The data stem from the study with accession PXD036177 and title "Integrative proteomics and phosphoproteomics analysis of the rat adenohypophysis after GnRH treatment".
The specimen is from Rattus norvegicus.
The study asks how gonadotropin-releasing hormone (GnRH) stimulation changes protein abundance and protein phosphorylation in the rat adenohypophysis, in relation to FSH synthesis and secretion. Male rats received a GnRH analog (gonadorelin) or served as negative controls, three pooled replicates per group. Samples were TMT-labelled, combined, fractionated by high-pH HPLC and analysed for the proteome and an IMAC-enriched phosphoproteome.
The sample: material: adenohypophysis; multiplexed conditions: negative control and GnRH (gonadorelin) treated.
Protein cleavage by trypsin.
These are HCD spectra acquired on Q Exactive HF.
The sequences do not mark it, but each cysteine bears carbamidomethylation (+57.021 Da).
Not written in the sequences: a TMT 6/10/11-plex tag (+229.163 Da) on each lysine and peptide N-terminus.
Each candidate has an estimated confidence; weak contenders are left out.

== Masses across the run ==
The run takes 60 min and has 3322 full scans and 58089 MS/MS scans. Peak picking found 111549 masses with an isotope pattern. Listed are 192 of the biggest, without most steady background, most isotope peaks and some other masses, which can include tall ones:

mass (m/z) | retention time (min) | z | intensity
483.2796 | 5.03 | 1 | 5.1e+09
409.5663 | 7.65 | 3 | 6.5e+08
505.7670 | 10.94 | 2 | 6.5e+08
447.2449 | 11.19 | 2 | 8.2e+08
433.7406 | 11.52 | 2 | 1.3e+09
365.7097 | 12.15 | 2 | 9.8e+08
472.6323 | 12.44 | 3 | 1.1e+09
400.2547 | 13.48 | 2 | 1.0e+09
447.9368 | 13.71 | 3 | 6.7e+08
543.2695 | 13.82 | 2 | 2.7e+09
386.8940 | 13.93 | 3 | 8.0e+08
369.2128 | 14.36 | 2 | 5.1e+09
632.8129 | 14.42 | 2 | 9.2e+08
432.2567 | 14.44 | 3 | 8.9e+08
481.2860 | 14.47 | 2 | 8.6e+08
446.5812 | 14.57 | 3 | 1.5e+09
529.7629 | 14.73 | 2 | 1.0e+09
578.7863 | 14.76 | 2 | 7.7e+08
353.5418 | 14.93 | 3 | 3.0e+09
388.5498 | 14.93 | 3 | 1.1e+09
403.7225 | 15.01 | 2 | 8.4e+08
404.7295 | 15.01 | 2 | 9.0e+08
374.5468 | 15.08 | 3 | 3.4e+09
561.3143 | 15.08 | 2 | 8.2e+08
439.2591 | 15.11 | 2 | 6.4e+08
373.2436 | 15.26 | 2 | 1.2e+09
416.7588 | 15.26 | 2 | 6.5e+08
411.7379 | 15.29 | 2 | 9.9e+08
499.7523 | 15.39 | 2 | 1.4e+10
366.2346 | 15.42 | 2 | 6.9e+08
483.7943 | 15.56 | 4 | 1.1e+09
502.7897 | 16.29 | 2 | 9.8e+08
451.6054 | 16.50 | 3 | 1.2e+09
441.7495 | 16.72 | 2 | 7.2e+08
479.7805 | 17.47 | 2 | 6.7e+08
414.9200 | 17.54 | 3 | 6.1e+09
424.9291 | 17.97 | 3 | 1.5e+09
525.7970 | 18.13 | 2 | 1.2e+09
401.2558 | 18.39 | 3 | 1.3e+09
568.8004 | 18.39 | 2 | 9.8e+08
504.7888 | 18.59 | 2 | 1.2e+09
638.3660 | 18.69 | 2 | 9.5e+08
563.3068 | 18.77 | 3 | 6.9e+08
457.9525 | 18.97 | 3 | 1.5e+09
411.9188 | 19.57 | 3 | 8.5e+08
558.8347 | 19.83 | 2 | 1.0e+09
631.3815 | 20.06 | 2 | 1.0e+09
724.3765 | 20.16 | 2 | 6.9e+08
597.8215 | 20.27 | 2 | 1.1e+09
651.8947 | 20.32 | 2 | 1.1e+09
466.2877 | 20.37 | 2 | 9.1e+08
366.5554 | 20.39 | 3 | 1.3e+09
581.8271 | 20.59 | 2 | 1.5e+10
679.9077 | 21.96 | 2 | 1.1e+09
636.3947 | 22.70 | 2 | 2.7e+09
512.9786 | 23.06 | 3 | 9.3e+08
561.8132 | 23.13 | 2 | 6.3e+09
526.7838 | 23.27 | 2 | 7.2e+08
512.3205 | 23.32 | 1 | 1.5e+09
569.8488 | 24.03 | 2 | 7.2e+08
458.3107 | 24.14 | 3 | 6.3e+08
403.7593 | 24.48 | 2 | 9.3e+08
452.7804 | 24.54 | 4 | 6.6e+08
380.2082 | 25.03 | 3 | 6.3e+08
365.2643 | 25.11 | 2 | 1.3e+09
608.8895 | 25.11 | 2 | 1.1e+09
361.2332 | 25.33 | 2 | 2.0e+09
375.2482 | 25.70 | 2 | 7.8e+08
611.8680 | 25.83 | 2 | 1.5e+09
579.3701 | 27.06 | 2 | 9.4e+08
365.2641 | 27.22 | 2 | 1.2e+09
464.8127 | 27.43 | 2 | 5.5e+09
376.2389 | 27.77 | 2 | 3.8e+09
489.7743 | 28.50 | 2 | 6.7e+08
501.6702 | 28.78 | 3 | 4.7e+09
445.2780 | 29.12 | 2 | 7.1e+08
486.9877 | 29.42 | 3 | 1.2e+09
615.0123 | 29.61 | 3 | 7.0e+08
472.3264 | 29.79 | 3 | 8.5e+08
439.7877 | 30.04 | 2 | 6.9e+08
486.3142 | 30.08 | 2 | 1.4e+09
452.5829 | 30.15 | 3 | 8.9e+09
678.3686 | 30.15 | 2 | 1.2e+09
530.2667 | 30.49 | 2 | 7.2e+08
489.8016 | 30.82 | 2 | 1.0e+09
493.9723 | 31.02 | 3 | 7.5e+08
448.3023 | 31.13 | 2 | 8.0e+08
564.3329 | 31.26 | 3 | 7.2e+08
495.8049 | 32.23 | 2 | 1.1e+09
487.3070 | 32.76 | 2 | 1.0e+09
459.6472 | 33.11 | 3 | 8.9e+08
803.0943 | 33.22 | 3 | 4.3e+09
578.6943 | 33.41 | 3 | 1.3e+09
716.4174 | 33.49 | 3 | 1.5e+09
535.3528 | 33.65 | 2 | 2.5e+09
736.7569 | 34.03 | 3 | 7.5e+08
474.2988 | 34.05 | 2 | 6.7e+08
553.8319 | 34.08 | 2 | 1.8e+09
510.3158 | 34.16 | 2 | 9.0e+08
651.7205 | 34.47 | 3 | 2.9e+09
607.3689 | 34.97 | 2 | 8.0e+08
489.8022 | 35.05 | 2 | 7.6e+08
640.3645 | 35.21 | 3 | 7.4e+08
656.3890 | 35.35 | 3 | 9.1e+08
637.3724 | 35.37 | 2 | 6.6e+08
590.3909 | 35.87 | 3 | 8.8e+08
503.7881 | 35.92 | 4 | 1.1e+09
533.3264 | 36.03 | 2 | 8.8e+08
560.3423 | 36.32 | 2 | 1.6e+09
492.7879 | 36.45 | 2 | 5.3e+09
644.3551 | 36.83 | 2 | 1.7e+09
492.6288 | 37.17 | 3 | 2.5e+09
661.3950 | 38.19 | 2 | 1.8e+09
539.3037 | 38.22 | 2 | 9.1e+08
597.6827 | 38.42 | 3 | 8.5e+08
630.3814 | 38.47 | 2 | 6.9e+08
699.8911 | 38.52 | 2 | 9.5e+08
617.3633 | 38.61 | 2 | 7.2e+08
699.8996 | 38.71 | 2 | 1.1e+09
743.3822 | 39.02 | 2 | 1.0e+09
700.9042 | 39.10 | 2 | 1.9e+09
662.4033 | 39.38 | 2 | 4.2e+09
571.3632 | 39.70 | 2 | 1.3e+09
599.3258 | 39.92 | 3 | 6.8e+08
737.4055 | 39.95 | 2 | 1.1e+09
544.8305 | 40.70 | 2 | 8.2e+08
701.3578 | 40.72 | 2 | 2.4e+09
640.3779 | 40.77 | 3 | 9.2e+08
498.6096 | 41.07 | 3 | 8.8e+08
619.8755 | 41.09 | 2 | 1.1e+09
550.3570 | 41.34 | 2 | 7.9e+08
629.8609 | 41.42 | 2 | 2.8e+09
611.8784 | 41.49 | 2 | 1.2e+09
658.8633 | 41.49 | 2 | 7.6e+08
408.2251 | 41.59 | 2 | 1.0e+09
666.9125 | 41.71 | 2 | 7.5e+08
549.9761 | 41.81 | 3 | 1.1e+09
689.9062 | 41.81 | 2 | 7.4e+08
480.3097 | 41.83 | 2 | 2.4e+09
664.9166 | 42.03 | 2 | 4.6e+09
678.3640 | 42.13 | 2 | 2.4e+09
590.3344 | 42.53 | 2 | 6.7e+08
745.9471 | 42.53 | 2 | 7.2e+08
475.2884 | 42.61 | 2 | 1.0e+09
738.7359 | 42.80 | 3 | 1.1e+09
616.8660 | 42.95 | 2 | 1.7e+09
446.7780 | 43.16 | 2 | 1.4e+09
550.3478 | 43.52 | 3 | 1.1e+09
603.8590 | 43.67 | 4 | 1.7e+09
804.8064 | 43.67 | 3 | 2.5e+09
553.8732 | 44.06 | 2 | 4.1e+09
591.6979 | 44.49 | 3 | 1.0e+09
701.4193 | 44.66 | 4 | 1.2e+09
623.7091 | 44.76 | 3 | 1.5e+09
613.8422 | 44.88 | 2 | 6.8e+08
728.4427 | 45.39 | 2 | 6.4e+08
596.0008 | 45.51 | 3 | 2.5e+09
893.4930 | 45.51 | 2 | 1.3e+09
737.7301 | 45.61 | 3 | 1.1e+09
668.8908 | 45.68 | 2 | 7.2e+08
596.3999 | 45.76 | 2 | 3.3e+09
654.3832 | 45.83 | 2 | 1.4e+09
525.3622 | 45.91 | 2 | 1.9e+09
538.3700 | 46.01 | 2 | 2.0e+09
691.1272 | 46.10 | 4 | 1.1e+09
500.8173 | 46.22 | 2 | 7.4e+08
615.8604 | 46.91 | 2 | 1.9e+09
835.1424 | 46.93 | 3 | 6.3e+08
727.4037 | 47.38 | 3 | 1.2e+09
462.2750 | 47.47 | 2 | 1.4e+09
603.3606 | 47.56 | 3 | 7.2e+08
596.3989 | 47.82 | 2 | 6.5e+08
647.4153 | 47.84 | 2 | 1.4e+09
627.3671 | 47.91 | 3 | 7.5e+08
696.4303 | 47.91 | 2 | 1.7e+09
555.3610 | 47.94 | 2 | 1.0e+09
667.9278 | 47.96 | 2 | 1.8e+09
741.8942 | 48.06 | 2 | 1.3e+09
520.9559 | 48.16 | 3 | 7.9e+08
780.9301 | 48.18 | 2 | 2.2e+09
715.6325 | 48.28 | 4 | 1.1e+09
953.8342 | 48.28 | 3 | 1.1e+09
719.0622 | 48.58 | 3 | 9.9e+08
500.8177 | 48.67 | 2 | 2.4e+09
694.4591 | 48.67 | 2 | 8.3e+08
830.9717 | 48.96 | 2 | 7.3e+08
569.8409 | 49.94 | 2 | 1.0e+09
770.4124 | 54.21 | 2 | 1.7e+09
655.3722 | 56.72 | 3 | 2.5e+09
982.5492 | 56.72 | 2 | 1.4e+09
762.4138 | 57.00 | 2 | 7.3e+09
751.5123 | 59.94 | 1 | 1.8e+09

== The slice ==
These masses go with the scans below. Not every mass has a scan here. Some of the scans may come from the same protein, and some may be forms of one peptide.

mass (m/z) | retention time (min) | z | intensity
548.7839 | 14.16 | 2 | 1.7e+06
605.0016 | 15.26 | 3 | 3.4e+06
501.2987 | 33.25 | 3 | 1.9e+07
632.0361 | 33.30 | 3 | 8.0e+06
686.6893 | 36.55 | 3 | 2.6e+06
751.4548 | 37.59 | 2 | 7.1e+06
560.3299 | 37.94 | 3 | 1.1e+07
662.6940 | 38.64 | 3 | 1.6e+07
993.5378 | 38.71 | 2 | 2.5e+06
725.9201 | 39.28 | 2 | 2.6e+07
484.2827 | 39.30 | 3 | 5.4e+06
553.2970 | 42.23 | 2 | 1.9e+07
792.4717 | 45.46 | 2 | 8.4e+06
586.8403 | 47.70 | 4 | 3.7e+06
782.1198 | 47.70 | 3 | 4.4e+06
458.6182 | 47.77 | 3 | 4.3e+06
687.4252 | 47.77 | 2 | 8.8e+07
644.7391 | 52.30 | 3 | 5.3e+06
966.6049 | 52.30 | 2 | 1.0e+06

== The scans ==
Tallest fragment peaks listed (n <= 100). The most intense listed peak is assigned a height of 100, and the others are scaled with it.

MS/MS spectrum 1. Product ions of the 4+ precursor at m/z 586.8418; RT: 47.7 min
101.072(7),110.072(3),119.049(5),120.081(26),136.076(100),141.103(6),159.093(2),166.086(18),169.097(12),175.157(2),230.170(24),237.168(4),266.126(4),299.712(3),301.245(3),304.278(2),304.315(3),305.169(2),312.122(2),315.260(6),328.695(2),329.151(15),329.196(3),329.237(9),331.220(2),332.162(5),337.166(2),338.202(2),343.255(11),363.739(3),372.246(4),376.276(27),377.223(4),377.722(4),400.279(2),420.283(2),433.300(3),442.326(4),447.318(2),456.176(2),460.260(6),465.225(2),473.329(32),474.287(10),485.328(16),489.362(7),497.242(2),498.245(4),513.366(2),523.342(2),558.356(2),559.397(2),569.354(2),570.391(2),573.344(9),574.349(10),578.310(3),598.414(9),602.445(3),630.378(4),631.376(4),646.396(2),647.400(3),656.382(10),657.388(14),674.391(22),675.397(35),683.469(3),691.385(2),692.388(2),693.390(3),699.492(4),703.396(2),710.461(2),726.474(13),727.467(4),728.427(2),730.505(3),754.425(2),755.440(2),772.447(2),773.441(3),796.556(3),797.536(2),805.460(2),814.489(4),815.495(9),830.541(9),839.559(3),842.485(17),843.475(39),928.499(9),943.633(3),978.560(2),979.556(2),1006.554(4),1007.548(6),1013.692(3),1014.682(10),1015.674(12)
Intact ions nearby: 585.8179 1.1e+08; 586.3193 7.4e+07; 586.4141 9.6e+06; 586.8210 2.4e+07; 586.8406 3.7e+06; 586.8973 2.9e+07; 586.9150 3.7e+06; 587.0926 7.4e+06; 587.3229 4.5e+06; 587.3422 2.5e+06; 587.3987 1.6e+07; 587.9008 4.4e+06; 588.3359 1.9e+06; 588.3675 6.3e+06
Ions assigned: y1 +K 376.28, y2 +P 473.33, y2++ 237.17, y6 928.50, b2 +AA 372.25, b3 +L 485.33, b4 +L 598.41, b5 +Q 726.47, b6 +L 839.56, immonium Q 101.07, immonium H 110.07, tag ion 230.17
Plausible peptides:
1) AALLQLLAQHQPQDDPK (firm)
Probable co-eluting peptide: TELTPAYF/2 at m/z 585.82, with y1 166.09, y2 329.15, b2 460.26, y4 497.24, b3 573.34, b4 674.39, b6 842.49

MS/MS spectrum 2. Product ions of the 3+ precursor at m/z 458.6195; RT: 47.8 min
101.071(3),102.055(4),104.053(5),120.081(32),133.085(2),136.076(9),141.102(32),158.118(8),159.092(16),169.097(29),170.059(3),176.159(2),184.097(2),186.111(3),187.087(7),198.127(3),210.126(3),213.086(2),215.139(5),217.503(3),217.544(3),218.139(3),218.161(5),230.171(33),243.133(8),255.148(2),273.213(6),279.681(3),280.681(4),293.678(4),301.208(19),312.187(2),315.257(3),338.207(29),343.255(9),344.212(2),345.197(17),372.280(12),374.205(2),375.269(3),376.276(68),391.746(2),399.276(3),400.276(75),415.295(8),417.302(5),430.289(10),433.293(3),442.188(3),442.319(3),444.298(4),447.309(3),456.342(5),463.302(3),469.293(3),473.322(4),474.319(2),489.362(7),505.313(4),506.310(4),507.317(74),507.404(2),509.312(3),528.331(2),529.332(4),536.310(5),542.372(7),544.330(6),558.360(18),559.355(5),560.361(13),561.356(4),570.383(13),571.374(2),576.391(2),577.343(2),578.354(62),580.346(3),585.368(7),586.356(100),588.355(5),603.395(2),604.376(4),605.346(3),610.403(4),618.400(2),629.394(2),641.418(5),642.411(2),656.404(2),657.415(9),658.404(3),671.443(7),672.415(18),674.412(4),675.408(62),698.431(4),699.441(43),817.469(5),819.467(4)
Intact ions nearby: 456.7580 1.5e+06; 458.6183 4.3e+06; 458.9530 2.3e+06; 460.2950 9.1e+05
Ions assigned: y1 +K 376.28, y2 +M 507.32, y3 +A 578.35, y4 +P 675.41, y4++ 338.21, b1 +A 301.21, b2 +V 400.28, b3 +W 586.36, b4 +L 699.44, a1 273.21, a2 372.28, a3 558.36, a4 671.44, int(PA-CO) 141.10, int(PA) 169.10, immonium M 104.05, immonium W 159.09, tag ion 230.17
Plausible peptides:
1) AVWLPAMK (firm)

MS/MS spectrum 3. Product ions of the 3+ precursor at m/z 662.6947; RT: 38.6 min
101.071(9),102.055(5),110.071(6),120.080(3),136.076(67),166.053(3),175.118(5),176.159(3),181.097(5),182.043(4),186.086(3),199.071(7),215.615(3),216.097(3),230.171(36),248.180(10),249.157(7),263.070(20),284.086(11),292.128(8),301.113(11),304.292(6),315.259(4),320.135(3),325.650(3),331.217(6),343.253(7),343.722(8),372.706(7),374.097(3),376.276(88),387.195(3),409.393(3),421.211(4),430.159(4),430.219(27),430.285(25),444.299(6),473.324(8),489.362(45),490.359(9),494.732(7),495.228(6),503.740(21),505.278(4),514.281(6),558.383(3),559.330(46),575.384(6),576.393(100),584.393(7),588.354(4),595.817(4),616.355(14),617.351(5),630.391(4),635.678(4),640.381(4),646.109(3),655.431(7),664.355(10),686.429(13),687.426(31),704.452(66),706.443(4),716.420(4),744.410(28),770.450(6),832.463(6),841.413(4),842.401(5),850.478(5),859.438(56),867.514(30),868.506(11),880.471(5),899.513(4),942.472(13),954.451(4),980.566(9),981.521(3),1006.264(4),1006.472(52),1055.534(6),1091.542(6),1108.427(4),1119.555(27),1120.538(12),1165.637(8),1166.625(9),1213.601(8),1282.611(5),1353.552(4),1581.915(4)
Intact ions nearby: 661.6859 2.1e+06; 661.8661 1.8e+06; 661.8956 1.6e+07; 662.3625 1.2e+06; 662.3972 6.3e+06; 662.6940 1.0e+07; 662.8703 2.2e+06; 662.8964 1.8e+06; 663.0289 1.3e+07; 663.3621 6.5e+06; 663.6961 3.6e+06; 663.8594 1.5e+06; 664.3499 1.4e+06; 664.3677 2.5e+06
Ions assigned: y1 +K 376.28, y2 +L 489.36, y3 +S 576.39, y4 +Q 704.45, y5 +Y 867.51, b1 +T 331.22, b2 +V 430.29, b3 +E 559.33, b4 +G 616.36, b5 +Q 744.41, b6 +D 859.44, b7 +M[Oxidation] 1006.47, b8 +L 1119.56, b9 +Y 1282.61, y3-H2O 558.38, y4-NH3 687.43, y4-H2O++ 343.72, b7-CH4SO 942.47, a4 588.35, a5 716.42, int(GQ) 186.09, int(QS) 216.10, int(DM[Oxidation]) 263.07, int(YQ) 292.13, int(GQD) 301.11, int(EGQD) 430.16, immonium Q 101.07, immonium E 102.06, immonium Y 136.08, tag ion 230.17
Plausible peptides:
1) TVEGQDM[Oxidation]LYQSLK (firm)

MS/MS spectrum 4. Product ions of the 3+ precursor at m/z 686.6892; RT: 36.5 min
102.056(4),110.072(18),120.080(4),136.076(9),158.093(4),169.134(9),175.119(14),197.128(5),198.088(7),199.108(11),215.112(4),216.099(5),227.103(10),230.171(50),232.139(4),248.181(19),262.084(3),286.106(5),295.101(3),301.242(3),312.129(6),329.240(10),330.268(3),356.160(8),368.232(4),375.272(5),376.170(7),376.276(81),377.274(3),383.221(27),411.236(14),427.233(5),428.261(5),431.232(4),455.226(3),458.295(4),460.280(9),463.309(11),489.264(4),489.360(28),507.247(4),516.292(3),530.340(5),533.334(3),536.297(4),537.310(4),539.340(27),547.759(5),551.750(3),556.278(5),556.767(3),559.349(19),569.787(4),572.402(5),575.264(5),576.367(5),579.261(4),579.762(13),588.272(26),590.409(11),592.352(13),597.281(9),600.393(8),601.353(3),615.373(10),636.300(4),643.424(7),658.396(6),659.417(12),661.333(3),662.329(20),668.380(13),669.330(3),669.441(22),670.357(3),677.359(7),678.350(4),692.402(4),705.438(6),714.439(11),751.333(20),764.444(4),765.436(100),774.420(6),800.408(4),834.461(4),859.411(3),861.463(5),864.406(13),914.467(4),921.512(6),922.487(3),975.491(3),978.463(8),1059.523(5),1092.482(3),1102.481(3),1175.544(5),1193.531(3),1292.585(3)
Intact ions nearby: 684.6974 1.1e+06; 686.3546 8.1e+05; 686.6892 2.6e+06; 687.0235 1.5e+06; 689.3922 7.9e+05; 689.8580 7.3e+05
Ions assigned: y1 +K 376.28, y2 +Y 539.34, y3 +E 668.38, y4 +P 765.44, y4++ 383.22, b1 +V 329.24, b2 +C 489.26, b3 +M[Oxidation] 636.30, b4 +D 751.33, b5 +L 864.41, b6 +N 978.46, b7 +N 1092.48, b8 +T 1193.53, b6-CH4SO 914.47, b8-H2O 1175.54, a1 301.24, immonium E 102.06, immonium Y 136.08, tag ion 230.17
Plausible peptides:
1) VCM[Oxidation]DLNNTVPEYK at M+1 (firm)

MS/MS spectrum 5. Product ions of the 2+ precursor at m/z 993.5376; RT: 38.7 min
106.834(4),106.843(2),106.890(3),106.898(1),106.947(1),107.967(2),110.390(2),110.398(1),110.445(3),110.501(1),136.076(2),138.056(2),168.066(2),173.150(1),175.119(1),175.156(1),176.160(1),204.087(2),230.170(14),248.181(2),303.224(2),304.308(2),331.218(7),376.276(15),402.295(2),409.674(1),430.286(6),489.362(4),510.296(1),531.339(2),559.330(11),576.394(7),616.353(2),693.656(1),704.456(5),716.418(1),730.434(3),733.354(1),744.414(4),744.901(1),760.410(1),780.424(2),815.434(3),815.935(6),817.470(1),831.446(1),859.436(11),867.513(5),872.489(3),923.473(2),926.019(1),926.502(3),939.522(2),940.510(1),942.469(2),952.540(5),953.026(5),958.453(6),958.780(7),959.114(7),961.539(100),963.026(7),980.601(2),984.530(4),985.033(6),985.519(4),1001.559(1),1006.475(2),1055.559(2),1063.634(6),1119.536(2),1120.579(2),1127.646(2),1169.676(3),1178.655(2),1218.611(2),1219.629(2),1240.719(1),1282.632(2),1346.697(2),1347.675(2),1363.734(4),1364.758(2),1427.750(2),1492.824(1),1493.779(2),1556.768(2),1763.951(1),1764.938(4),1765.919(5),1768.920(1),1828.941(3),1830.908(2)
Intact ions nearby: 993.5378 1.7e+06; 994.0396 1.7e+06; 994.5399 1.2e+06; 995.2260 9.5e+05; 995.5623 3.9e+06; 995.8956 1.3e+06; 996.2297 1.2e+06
The same neutral mass as scan 3, at another charge and at about the same time. The peaks in common include that scan's b7, b8, b9, y1, y2, y3, y4 and y5.
Ions assigned: y1 +K 376.28, y2 +L 489.36, y3 +S 576.39, y4 +Q 704.46, y5 +Y 867.51, y6 +L 980.60, y7 +M[Oxidation] 1127.65, y10 +GQD 1427.75, y11 +E 1556.77, b1 +T 331.22, b2 +V 430.29, b3 +E 559.33, b4 +G 616.35, b5 +Q 744.41, b6 +D 859.44, b7 +M[Oxidation] 1006.48, b8 +L 1119.54, b9 +Y 1282.63, y7-CH4SO 1063.63, b8-CH4SO 1055.56, a1 303.22, a2 402.30, a3 531.34, a5 716.42, a6 831.45, precursor-CH4SO++ 961.54, precursor-H2O++ 984.53, precursor-NH3++ 985.03, immonium Y 136.08, tag ion 230.17
Plausible peptides:
1) TVEGQDM[Oxidation]LYQSLK (firm)

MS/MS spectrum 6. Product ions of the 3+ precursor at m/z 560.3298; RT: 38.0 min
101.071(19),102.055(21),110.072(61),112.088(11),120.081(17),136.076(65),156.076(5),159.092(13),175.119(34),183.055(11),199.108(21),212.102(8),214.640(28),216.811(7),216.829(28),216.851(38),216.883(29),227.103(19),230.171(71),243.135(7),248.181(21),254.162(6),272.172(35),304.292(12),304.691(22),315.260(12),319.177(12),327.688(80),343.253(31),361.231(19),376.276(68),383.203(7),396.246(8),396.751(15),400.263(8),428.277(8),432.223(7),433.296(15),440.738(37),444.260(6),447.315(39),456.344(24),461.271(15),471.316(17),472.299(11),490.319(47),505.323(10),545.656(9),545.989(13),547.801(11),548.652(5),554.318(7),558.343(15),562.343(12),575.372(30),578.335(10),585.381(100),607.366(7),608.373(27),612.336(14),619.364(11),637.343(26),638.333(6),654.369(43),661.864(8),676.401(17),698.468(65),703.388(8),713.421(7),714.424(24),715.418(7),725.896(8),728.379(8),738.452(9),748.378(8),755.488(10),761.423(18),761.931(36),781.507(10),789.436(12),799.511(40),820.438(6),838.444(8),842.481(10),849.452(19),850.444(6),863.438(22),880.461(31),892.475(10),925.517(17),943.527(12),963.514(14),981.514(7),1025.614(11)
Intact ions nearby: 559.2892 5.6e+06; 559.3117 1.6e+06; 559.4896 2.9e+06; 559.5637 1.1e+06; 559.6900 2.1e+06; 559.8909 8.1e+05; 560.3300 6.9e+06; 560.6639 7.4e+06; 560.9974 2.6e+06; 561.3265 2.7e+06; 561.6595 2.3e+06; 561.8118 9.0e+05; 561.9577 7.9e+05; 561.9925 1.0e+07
Ions assigned: y1 +R 175.12, y2 +P 272.17, y3 +R 428.28, y3++ 214.64, y5 +PE 654.37, y5++ 327.69, y7 +PE 880.46, y7++ 440.74, y8 +T 981.51, y9++ +L 547.80, b1 +I 343.25, b2 +L 456.34, b3 +E 585.38, b4 +L 698.47, b5 +T 799.51, b7 +PE 1025.61, y2-H2O 254.16, y5-NH3 637.34, y5-NH3++ 319.18, y6-H2O++ 383.20, y7-NH3 863.44, y7-NH3++ 432.22, y8-H2O 963.51, b5-H2O 781.51, a1 315.26, precursor-H2O+++ 554.32, immonium E 102.06, immonium R-NH3 112.09, tag ion 230.17
Plausible peptides:
1) ILELTPEPERPR (firm)
Probable co-eluting peptide: LELEQTYQAK/3 at m/z 560.99, with y1 376.28, y2 447.32, b2 472.30, y3 575.37, b4 714.42, b5 842.48, b6 943.53

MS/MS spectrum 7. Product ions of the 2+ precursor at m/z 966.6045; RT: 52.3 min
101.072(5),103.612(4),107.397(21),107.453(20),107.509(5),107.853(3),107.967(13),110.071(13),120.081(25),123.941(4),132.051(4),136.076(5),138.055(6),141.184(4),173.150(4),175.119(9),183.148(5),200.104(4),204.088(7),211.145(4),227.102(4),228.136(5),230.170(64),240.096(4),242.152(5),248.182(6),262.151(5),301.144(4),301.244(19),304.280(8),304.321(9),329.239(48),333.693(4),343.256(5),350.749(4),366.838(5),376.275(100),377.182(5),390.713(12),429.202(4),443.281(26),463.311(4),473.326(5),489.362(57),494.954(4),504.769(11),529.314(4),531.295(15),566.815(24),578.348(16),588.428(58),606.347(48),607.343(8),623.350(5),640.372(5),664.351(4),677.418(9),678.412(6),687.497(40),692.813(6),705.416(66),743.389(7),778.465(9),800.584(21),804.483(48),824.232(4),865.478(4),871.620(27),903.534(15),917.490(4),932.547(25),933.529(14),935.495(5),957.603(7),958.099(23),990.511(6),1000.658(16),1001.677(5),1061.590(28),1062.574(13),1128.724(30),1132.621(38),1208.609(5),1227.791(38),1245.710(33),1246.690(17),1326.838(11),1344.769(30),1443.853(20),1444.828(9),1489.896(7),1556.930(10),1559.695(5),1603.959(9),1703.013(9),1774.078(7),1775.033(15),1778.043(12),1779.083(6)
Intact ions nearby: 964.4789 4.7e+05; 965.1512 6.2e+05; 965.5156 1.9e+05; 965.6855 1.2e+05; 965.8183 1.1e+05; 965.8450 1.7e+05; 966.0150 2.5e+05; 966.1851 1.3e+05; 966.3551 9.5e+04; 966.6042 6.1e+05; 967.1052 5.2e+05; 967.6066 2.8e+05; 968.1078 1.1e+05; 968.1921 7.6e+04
Ions assigned: y1 +K 376.28, y2 +I 489.36, y3 +V 588.43, y4 +V 687.50, y5 +I 800.58, y6 +A 871.62, y7 +E 1000.66, y8 +Q 1128.72, y9 +V 1227.79, y10 +V 1326.84, y12 +NY 1603.96, b1 +V 329.24, b2 +N 443.28, b3 +Y 606.35, b4 +V 705.42, b5 +V 804.48, b6 +Q 932.55, b7 +E 1061.59, b8 +A 1132.62, b9 +I 1245.71, b10 +V 1344.77, b11 +V 1443.85, b12 +I 1556.93, a1 301.24, a3 578.35, a4 677.42, precursor-H2O++ 957.60, precursor-NH3++ 958.10, int(VQ) 228.14, int(NYV) 377.18, immonium Q 101.07, immonium Y 136.08, tag ion 230.17
Plausible peptides:
1) VNYVVQEAIVVIK (firm)

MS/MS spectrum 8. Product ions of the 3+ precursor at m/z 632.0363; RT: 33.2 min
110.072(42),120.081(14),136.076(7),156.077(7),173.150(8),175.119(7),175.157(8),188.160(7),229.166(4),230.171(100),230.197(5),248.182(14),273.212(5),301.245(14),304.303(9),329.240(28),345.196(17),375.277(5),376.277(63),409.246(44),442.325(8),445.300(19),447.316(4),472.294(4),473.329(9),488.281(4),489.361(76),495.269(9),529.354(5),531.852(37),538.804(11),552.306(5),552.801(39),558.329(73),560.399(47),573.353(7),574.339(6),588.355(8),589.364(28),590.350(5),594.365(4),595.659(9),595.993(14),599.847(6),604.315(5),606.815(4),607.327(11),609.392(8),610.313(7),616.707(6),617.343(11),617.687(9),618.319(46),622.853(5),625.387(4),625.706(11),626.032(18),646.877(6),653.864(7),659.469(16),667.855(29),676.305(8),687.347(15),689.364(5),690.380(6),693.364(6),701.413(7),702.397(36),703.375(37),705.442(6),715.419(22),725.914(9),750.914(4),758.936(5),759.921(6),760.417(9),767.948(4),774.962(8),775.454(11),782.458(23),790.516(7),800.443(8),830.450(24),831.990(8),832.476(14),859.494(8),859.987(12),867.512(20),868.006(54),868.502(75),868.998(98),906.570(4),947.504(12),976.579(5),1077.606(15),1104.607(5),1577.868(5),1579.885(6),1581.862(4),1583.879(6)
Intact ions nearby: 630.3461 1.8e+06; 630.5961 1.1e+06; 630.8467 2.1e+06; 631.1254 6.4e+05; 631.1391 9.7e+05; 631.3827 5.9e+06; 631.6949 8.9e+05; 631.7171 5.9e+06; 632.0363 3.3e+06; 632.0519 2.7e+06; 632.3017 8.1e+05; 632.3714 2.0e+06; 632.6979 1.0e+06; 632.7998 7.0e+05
Ions assigned: y1 +K 376.28, y2 +L 489.36, y3 +A 560.40, y4 +V 659.47, y5 +M 790.52, y7 +GE 976.58, y8 +T 1077.61, y10++ +KD 775.45, b1 +D 345.20, b3++ +KD 409.25, b5++ +TG 488.28, b6 +E 1104.61, b6++ 552.80, b7++ +M 618.32, b8++ +V 667.86, b9++ +A 703.38, b10++ +L 759.92, b3-NH3 800.44, b10-H2O++ 750.91, precursor-H2O+++ 626.03, int(KDT) 574.34, tag ion 230.17, b10++ 13C 760.42
Plausible peptides:
1) DKDTGEMVALK (firm)

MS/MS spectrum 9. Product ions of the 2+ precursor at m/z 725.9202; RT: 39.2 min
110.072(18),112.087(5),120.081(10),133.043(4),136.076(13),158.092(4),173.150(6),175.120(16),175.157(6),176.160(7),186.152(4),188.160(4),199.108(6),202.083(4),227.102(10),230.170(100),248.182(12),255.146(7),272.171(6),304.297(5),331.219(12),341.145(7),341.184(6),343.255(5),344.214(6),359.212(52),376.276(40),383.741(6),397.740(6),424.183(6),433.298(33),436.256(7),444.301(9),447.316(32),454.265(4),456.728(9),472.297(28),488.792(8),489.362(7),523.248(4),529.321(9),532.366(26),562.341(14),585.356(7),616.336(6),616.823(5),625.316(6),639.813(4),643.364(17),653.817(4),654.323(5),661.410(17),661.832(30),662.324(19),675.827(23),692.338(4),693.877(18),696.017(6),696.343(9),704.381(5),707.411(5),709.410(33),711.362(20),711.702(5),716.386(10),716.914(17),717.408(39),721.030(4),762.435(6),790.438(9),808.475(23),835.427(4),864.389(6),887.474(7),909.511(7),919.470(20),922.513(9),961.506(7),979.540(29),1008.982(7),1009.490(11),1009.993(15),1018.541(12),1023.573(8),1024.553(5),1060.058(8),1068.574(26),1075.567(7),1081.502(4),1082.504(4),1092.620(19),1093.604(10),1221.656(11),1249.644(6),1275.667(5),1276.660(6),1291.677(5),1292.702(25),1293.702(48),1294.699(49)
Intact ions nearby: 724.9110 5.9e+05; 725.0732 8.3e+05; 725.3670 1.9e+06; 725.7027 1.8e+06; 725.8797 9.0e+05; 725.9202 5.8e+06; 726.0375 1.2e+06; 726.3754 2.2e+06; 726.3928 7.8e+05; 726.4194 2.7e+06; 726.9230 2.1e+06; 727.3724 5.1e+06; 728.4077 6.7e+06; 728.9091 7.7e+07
Ions assigned: y1 +K 376.28, y2 +G 433.30, y3 +V 532.37, y4 +E 661.41, y5 +F 808.48, y6 +N 922.51, y7 +G 979.54, y8 +I 1092.62, b1 +E 359.21, b2 +I 472.30, b3 +G 529.32, b4 +N 643.36, b5 +F 790.44, b6 +E 919.47, b7 +V 1018.54, b8 +G 1075.57, a1 331.22, a2 444.30, a5 762.44, precursor-H2O++ 716.91, precursor-NH3++ 717.41, immonium F 120.08, tag ion 230.17
Plausible peptides:
1) EIGNFEVGK (firm)

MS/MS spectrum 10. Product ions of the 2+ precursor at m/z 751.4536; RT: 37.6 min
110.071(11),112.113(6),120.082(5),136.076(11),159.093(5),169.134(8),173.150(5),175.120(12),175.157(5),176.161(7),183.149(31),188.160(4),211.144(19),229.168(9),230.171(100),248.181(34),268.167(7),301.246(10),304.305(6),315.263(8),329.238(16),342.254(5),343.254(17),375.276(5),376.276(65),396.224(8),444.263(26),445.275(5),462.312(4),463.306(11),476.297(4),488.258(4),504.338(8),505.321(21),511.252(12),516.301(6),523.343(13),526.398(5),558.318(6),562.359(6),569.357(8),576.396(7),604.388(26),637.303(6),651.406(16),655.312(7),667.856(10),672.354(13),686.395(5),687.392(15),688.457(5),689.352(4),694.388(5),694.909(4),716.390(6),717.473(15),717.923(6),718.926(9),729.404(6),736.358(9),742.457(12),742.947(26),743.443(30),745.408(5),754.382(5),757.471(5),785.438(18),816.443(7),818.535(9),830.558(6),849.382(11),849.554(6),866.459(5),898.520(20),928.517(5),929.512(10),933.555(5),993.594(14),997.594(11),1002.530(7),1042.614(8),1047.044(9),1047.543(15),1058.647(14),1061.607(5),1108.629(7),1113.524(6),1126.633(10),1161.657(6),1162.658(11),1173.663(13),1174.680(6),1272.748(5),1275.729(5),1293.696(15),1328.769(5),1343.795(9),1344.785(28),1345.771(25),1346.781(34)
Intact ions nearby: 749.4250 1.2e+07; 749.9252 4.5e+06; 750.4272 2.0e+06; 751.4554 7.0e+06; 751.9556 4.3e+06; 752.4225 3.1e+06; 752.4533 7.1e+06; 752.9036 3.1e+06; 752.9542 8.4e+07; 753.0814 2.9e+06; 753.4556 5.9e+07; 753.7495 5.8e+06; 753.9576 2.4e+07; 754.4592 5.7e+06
Ions assigned: y1 +K 376.28, y2 +E 505.32, y3 +V 604.39, y4 +I 717.47, y5 +L 830.56, y7 +NN 1058.65, y8 +D 1173.66, b1 +V 329.24, b2 +D 444.26, b3 +N 558.32, b4 +N 672.35, b5 +L 785.44, b6 +I 898.52, b7 +V 997.59, b8 +E 1126.63, b8-H2O 1108.63, a1 301.25, precursor-H2O++ 742.46, precursor-NH3++ 742.95, tag ion 230.17, precursor-NH3++ 13C 743.44
Plausible peptides:
1) VDNNLIVEK (firm)

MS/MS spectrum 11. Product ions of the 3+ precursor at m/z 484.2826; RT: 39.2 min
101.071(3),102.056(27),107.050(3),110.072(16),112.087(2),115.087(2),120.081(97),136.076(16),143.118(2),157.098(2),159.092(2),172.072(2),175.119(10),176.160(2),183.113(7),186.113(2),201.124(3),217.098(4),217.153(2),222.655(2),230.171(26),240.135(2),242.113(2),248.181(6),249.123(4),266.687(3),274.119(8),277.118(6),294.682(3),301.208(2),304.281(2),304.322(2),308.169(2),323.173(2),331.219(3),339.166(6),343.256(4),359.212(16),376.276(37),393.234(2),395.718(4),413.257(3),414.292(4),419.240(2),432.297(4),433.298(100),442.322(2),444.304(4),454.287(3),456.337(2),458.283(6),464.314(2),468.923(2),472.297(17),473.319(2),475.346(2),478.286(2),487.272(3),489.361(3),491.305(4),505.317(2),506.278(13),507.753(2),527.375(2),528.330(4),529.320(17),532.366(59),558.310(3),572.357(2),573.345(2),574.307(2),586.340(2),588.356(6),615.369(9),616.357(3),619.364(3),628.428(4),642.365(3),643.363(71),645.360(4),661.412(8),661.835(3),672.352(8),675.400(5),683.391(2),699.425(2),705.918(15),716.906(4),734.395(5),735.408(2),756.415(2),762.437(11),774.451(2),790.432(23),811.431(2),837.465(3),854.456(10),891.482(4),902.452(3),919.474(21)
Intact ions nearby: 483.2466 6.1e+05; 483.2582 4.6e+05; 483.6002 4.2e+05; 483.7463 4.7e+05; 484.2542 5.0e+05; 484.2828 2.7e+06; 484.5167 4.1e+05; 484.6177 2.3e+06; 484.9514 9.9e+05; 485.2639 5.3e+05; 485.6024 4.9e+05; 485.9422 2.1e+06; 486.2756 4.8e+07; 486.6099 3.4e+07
The same neutral mass as scan 9, in a different charge state and at about the same time. Recurring here: scan 9's b3, b4, b5, b6, y1, y2, y3 and y4.
Ions assigned: y1 +K 376.28, y2 +G 433.30, y2++ 217.15, y3 +V 532.37, y3++ 266.69, y4 +E 661.41, b1 +E 359.21, b2 +I 472.30, b3 +G 529.32, b4 +N 643.36, b5 +F 790.43, b6 +E 919.47, b2-H2O 454.29, b6-NH3 902.45, a1 331.22, a2 444.30, a4 615.37, a5 762.44, a6 891.48, int(VG) 157.10, int(GN) 172.07, int(FE-CO) 249.12, int(FE) 277.12, immonium E 102.06, immonium F 120.08, tag ion 230.17
Plausible peptides:
1) EIGNFEVGK (firm)

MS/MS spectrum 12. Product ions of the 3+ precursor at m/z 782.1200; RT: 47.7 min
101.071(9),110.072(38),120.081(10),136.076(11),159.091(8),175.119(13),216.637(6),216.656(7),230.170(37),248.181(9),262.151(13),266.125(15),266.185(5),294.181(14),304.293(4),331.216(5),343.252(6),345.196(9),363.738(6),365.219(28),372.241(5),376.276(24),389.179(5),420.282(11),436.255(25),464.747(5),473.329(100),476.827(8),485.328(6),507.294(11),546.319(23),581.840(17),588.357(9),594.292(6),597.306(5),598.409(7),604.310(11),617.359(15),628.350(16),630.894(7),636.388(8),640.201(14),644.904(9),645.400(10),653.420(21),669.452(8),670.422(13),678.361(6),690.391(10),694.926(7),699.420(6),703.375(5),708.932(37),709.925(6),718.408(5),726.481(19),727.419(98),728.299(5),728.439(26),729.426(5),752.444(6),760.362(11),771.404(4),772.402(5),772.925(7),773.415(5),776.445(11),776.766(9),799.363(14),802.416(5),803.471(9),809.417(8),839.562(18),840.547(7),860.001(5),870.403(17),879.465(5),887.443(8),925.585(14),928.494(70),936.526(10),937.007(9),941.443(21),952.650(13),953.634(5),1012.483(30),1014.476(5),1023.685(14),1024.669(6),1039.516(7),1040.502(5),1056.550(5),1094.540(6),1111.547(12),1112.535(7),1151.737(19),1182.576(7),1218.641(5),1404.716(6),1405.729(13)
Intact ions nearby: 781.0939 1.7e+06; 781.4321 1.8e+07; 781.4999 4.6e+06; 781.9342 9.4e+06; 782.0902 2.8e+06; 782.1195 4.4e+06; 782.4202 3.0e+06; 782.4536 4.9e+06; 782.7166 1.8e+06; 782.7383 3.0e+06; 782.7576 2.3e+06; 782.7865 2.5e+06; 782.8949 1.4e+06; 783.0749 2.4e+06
Same neutral mass as scan 1, at another charge and at about the same time. Shared peaks include scan 1's b2, b3, b4, b5, b6, y1, y2 and y6.
Ions assigned: y1 +K 376.28, y2 +P 473.33, y3 +D 588.36, y4 +D 703.38, y6 +PQ 928.49, y6++ 464.75, y7 +Q 1056.55, y8++ +H 597.31, b2 +AA 372.24, b3 +L 485.33, b4 +L 598.41, b5 +Q 726.48, b6 +L 839.56, b7 +L 952.65, b8 +A 1023.69, b9 +Q 1151.74, b10++ +H 644.90, b11++ +Q 708.93, b15++ 936.53, y7-NH3 1039.52, b10-NH3++ 636.39, precursor-NH3+++ 776.45, immonium Q 101.07, immonium H 110.07, tag ion 230.17, b10++ 13C 645.40
Plausible peptides:
1) AALLQLLAQHQPQDDPK (firm)

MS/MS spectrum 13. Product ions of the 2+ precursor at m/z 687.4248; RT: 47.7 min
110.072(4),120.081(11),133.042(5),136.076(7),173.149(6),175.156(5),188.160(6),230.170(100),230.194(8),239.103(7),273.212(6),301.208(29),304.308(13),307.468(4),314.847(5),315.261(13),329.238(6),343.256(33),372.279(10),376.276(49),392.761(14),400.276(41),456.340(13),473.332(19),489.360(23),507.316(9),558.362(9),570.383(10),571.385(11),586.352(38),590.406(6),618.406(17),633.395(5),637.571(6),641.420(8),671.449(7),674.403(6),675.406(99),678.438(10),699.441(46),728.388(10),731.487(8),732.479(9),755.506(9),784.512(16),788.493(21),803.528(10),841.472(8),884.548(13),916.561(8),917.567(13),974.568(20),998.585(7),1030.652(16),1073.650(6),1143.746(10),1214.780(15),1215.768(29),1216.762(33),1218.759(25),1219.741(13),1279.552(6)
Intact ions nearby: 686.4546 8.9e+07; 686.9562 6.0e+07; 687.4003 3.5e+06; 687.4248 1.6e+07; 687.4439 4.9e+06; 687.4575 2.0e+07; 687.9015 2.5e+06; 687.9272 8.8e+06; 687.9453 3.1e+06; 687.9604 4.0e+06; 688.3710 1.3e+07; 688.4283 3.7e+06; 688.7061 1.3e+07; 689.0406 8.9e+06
The same neutral mass as scan 2, in a different charge state and at about the same time. The peaks in common include scan 2's b1, b2, b3, b4, y1, y2 and y4.
Ions assigned: y1 +K 376.28, y2 +M 507.32, y4 +PA 675.41, y5 +L 788.49, y6 +W 974.57, y7 +V 1073.65, b1 +A 301.21, b2 +V 400.28, b3 +W 586.35, b4 +L 699.44, b7 +PAM 998.59, a1 273.21, a2 372.28, a3 558.36, a4 671.45, tag ion 230.17
Plausible peptides:
1) AVWLPAMK (firm)

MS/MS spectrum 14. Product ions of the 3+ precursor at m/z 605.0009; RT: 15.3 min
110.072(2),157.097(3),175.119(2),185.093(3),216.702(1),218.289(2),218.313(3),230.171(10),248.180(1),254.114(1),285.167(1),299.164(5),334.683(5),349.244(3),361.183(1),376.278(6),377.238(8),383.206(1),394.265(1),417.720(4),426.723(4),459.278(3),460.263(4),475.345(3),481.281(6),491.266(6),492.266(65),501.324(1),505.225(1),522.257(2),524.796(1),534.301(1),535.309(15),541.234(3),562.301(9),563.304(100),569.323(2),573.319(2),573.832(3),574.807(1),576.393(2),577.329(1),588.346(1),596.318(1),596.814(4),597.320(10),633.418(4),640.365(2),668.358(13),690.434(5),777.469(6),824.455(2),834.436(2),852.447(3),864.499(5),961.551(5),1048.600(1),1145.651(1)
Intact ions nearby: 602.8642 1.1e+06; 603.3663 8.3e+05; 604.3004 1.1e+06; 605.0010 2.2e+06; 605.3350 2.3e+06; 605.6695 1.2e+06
Ions assigned: y1 +K 376.28, y2 +V 475.35, y3 +T 576.39, y4 +G 633.42, y5 +G 690.43, y6 +S 777.47, y7 +S 864.50, y8 +P 961.55, y8++ 481.28, y9 +S 1048.60, y9++ 524.80, y10 +P 1145.65, y10++ 573.32, b2 +TE 460.26, b3 +H 597.32, b3++ 299.16, b4 +A 668.36, b4++ 334.68, b5++ +P 383.21, b6 +S 852.45, b6++ 426.72, b6-H2O 834.44, b6-H2O++ 417.72, a3 569.32, a4 640.37, immonium H 110.07, tag ion 230.17
Plausible peptides:
1) TEHAPSPSSGGTVK (firm)

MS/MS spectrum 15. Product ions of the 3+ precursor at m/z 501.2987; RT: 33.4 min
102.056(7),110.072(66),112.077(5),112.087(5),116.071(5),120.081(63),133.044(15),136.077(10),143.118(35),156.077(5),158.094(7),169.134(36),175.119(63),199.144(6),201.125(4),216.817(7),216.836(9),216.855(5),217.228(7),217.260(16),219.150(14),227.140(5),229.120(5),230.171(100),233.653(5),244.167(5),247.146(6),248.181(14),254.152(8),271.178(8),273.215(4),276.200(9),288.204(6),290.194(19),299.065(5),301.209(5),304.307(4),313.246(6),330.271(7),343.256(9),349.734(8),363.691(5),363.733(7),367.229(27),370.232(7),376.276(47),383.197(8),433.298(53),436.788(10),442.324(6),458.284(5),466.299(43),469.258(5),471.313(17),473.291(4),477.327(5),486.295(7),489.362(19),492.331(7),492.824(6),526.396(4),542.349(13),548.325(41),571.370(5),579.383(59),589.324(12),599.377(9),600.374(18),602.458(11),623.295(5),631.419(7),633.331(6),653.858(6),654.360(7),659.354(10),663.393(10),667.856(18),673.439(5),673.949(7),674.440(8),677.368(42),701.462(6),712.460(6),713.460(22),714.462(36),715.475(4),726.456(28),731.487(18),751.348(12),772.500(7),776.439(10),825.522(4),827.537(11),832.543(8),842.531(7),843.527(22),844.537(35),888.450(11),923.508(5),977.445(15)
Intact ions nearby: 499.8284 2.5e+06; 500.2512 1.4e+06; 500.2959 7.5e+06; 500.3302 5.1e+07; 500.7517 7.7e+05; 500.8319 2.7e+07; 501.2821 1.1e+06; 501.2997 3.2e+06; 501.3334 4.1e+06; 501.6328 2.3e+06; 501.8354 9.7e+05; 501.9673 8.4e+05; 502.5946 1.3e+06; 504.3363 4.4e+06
Ions assigned: y1 +K 376.28, y2 +G 433.30, y3 +D 548.33, y4 +E 677.37, y5 +V 776.44, y6 +F 923.51, b1 +H 367.23, b2 +V 466.30, b2++ 233.65, b3 +L 579.38, b3++ 290.19, b4 +F 726.46, b4++ 363.73, b5 +V 825.52, y4-H2O 659.35, immonium E 102.06, immonium H 110.07, immonium F 120.08, tag ion 230.17
Plausible peptides:
1) HVLFVEDGK (firm)

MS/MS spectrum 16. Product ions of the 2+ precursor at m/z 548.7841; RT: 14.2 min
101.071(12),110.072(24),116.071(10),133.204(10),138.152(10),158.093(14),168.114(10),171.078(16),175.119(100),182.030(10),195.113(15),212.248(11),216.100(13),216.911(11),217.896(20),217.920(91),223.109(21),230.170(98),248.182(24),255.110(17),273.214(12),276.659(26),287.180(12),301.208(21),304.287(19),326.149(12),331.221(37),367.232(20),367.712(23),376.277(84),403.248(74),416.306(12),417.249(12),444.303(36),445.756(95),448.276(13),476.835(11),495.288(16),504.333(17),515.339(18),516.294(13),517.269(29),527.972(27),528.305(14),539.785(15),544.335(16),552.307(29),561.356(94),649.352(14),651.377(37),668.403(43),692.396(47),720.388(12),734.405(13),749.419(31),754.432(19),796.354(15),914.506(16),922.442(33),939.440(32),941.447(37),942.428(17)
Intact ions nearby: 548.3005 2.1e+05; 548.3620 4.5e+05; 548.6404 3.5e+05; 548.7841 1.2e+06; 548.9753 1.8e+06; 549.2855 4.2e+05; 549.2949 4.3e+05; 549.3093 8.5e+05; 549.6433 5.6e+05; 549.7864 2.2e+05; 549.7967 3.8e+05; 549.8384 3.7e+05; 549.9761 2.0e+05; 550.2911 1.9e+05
Ions assigned: y1 +R 175.12, y7 796.35, b1 +A 301.21, b2 +F 448.28, b4 +SN 649.35, b5 +A 720.39, b7 +SD 922.44, y1-NH3 158.09, y4-NH3++ 216.10, a1 273.21, a5 692.40, precursor-H2O++ 539.79, tag ion 230.17
Plausible peptides:
1) AFSNASDR (tentative)

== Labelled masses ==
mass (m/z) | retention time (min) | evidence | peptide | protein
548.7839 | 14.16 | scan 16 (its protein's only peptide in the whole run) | AFSNASDR (uncertain) | Gli3, if the peptide is right (rests on one peptide)
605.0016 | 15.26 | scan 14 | TEHAPSPSSGGTVK | Cdk13
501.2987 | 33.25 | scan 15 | HVLFVEDGK | Ap1b1
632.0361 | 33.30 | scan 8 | DKDTGEMVALK | Cdk13
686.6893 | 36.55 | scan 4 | VCM[Oxidation]DLNNTVPEYK at M+1 | Gda
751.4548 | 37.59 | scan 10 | VDNNLIVEK | Cdk13
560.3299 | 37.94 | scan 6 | ILELTPEPERPR | Cdk13
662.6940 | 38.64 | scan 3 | TVEGQDM[Oxidation]LYQSLK | Ap1b1
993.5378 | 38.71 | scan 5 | TVEGQDM[Oxidation]LYQSLK | Ap1b1
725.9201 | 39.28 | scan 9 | EIGNFEVGK | Gda
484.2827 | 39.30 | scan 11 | EIGNFEVGK | Gda
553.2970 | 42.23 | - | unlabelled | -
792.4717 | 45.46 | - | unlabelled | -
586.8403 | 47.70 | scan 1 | AALLQLLAQHQPQDDPK | Cdk13
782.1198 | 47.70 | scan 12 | AALLQLLAQHQPQDDPK | Cdk13
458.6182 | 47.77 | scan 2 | AVWLPAMK | Ap1b1
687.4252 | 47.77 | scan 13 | AVWLPAMK | Ap1b1
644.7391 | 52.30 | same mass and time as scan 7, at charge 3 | VNYVVQEAIVVIK | Ap1b1
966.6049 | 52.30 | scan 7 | VNYVVQEAIVVIK | Ap1b1

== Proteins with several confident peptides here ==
- Scans 1, 6, 8, 10, 12 and 14: 5 peptides of Cyclin-dependent kinase 13 (Cdk13, A0A8I6AEX0). These scans cover residues 521-534, 549-557, 724-734, 1257-1268 and 1315-1331 of its 1527 residues.
- Scans 2, 3, 5, 7, 13 and 15: 4 peptides of AP-1 complex subunit beta-1 (Ap1b1, P52303). These scans cover residues 403-415, 724-731, 835-843 and 892-904 of its 949 residues.
- Scans 4, 9 and 11: 2 peptides of Guanine deaminase (Gda, Q9WTT6). These scans cover residues 169-181 and 385-393 of its 454 residues.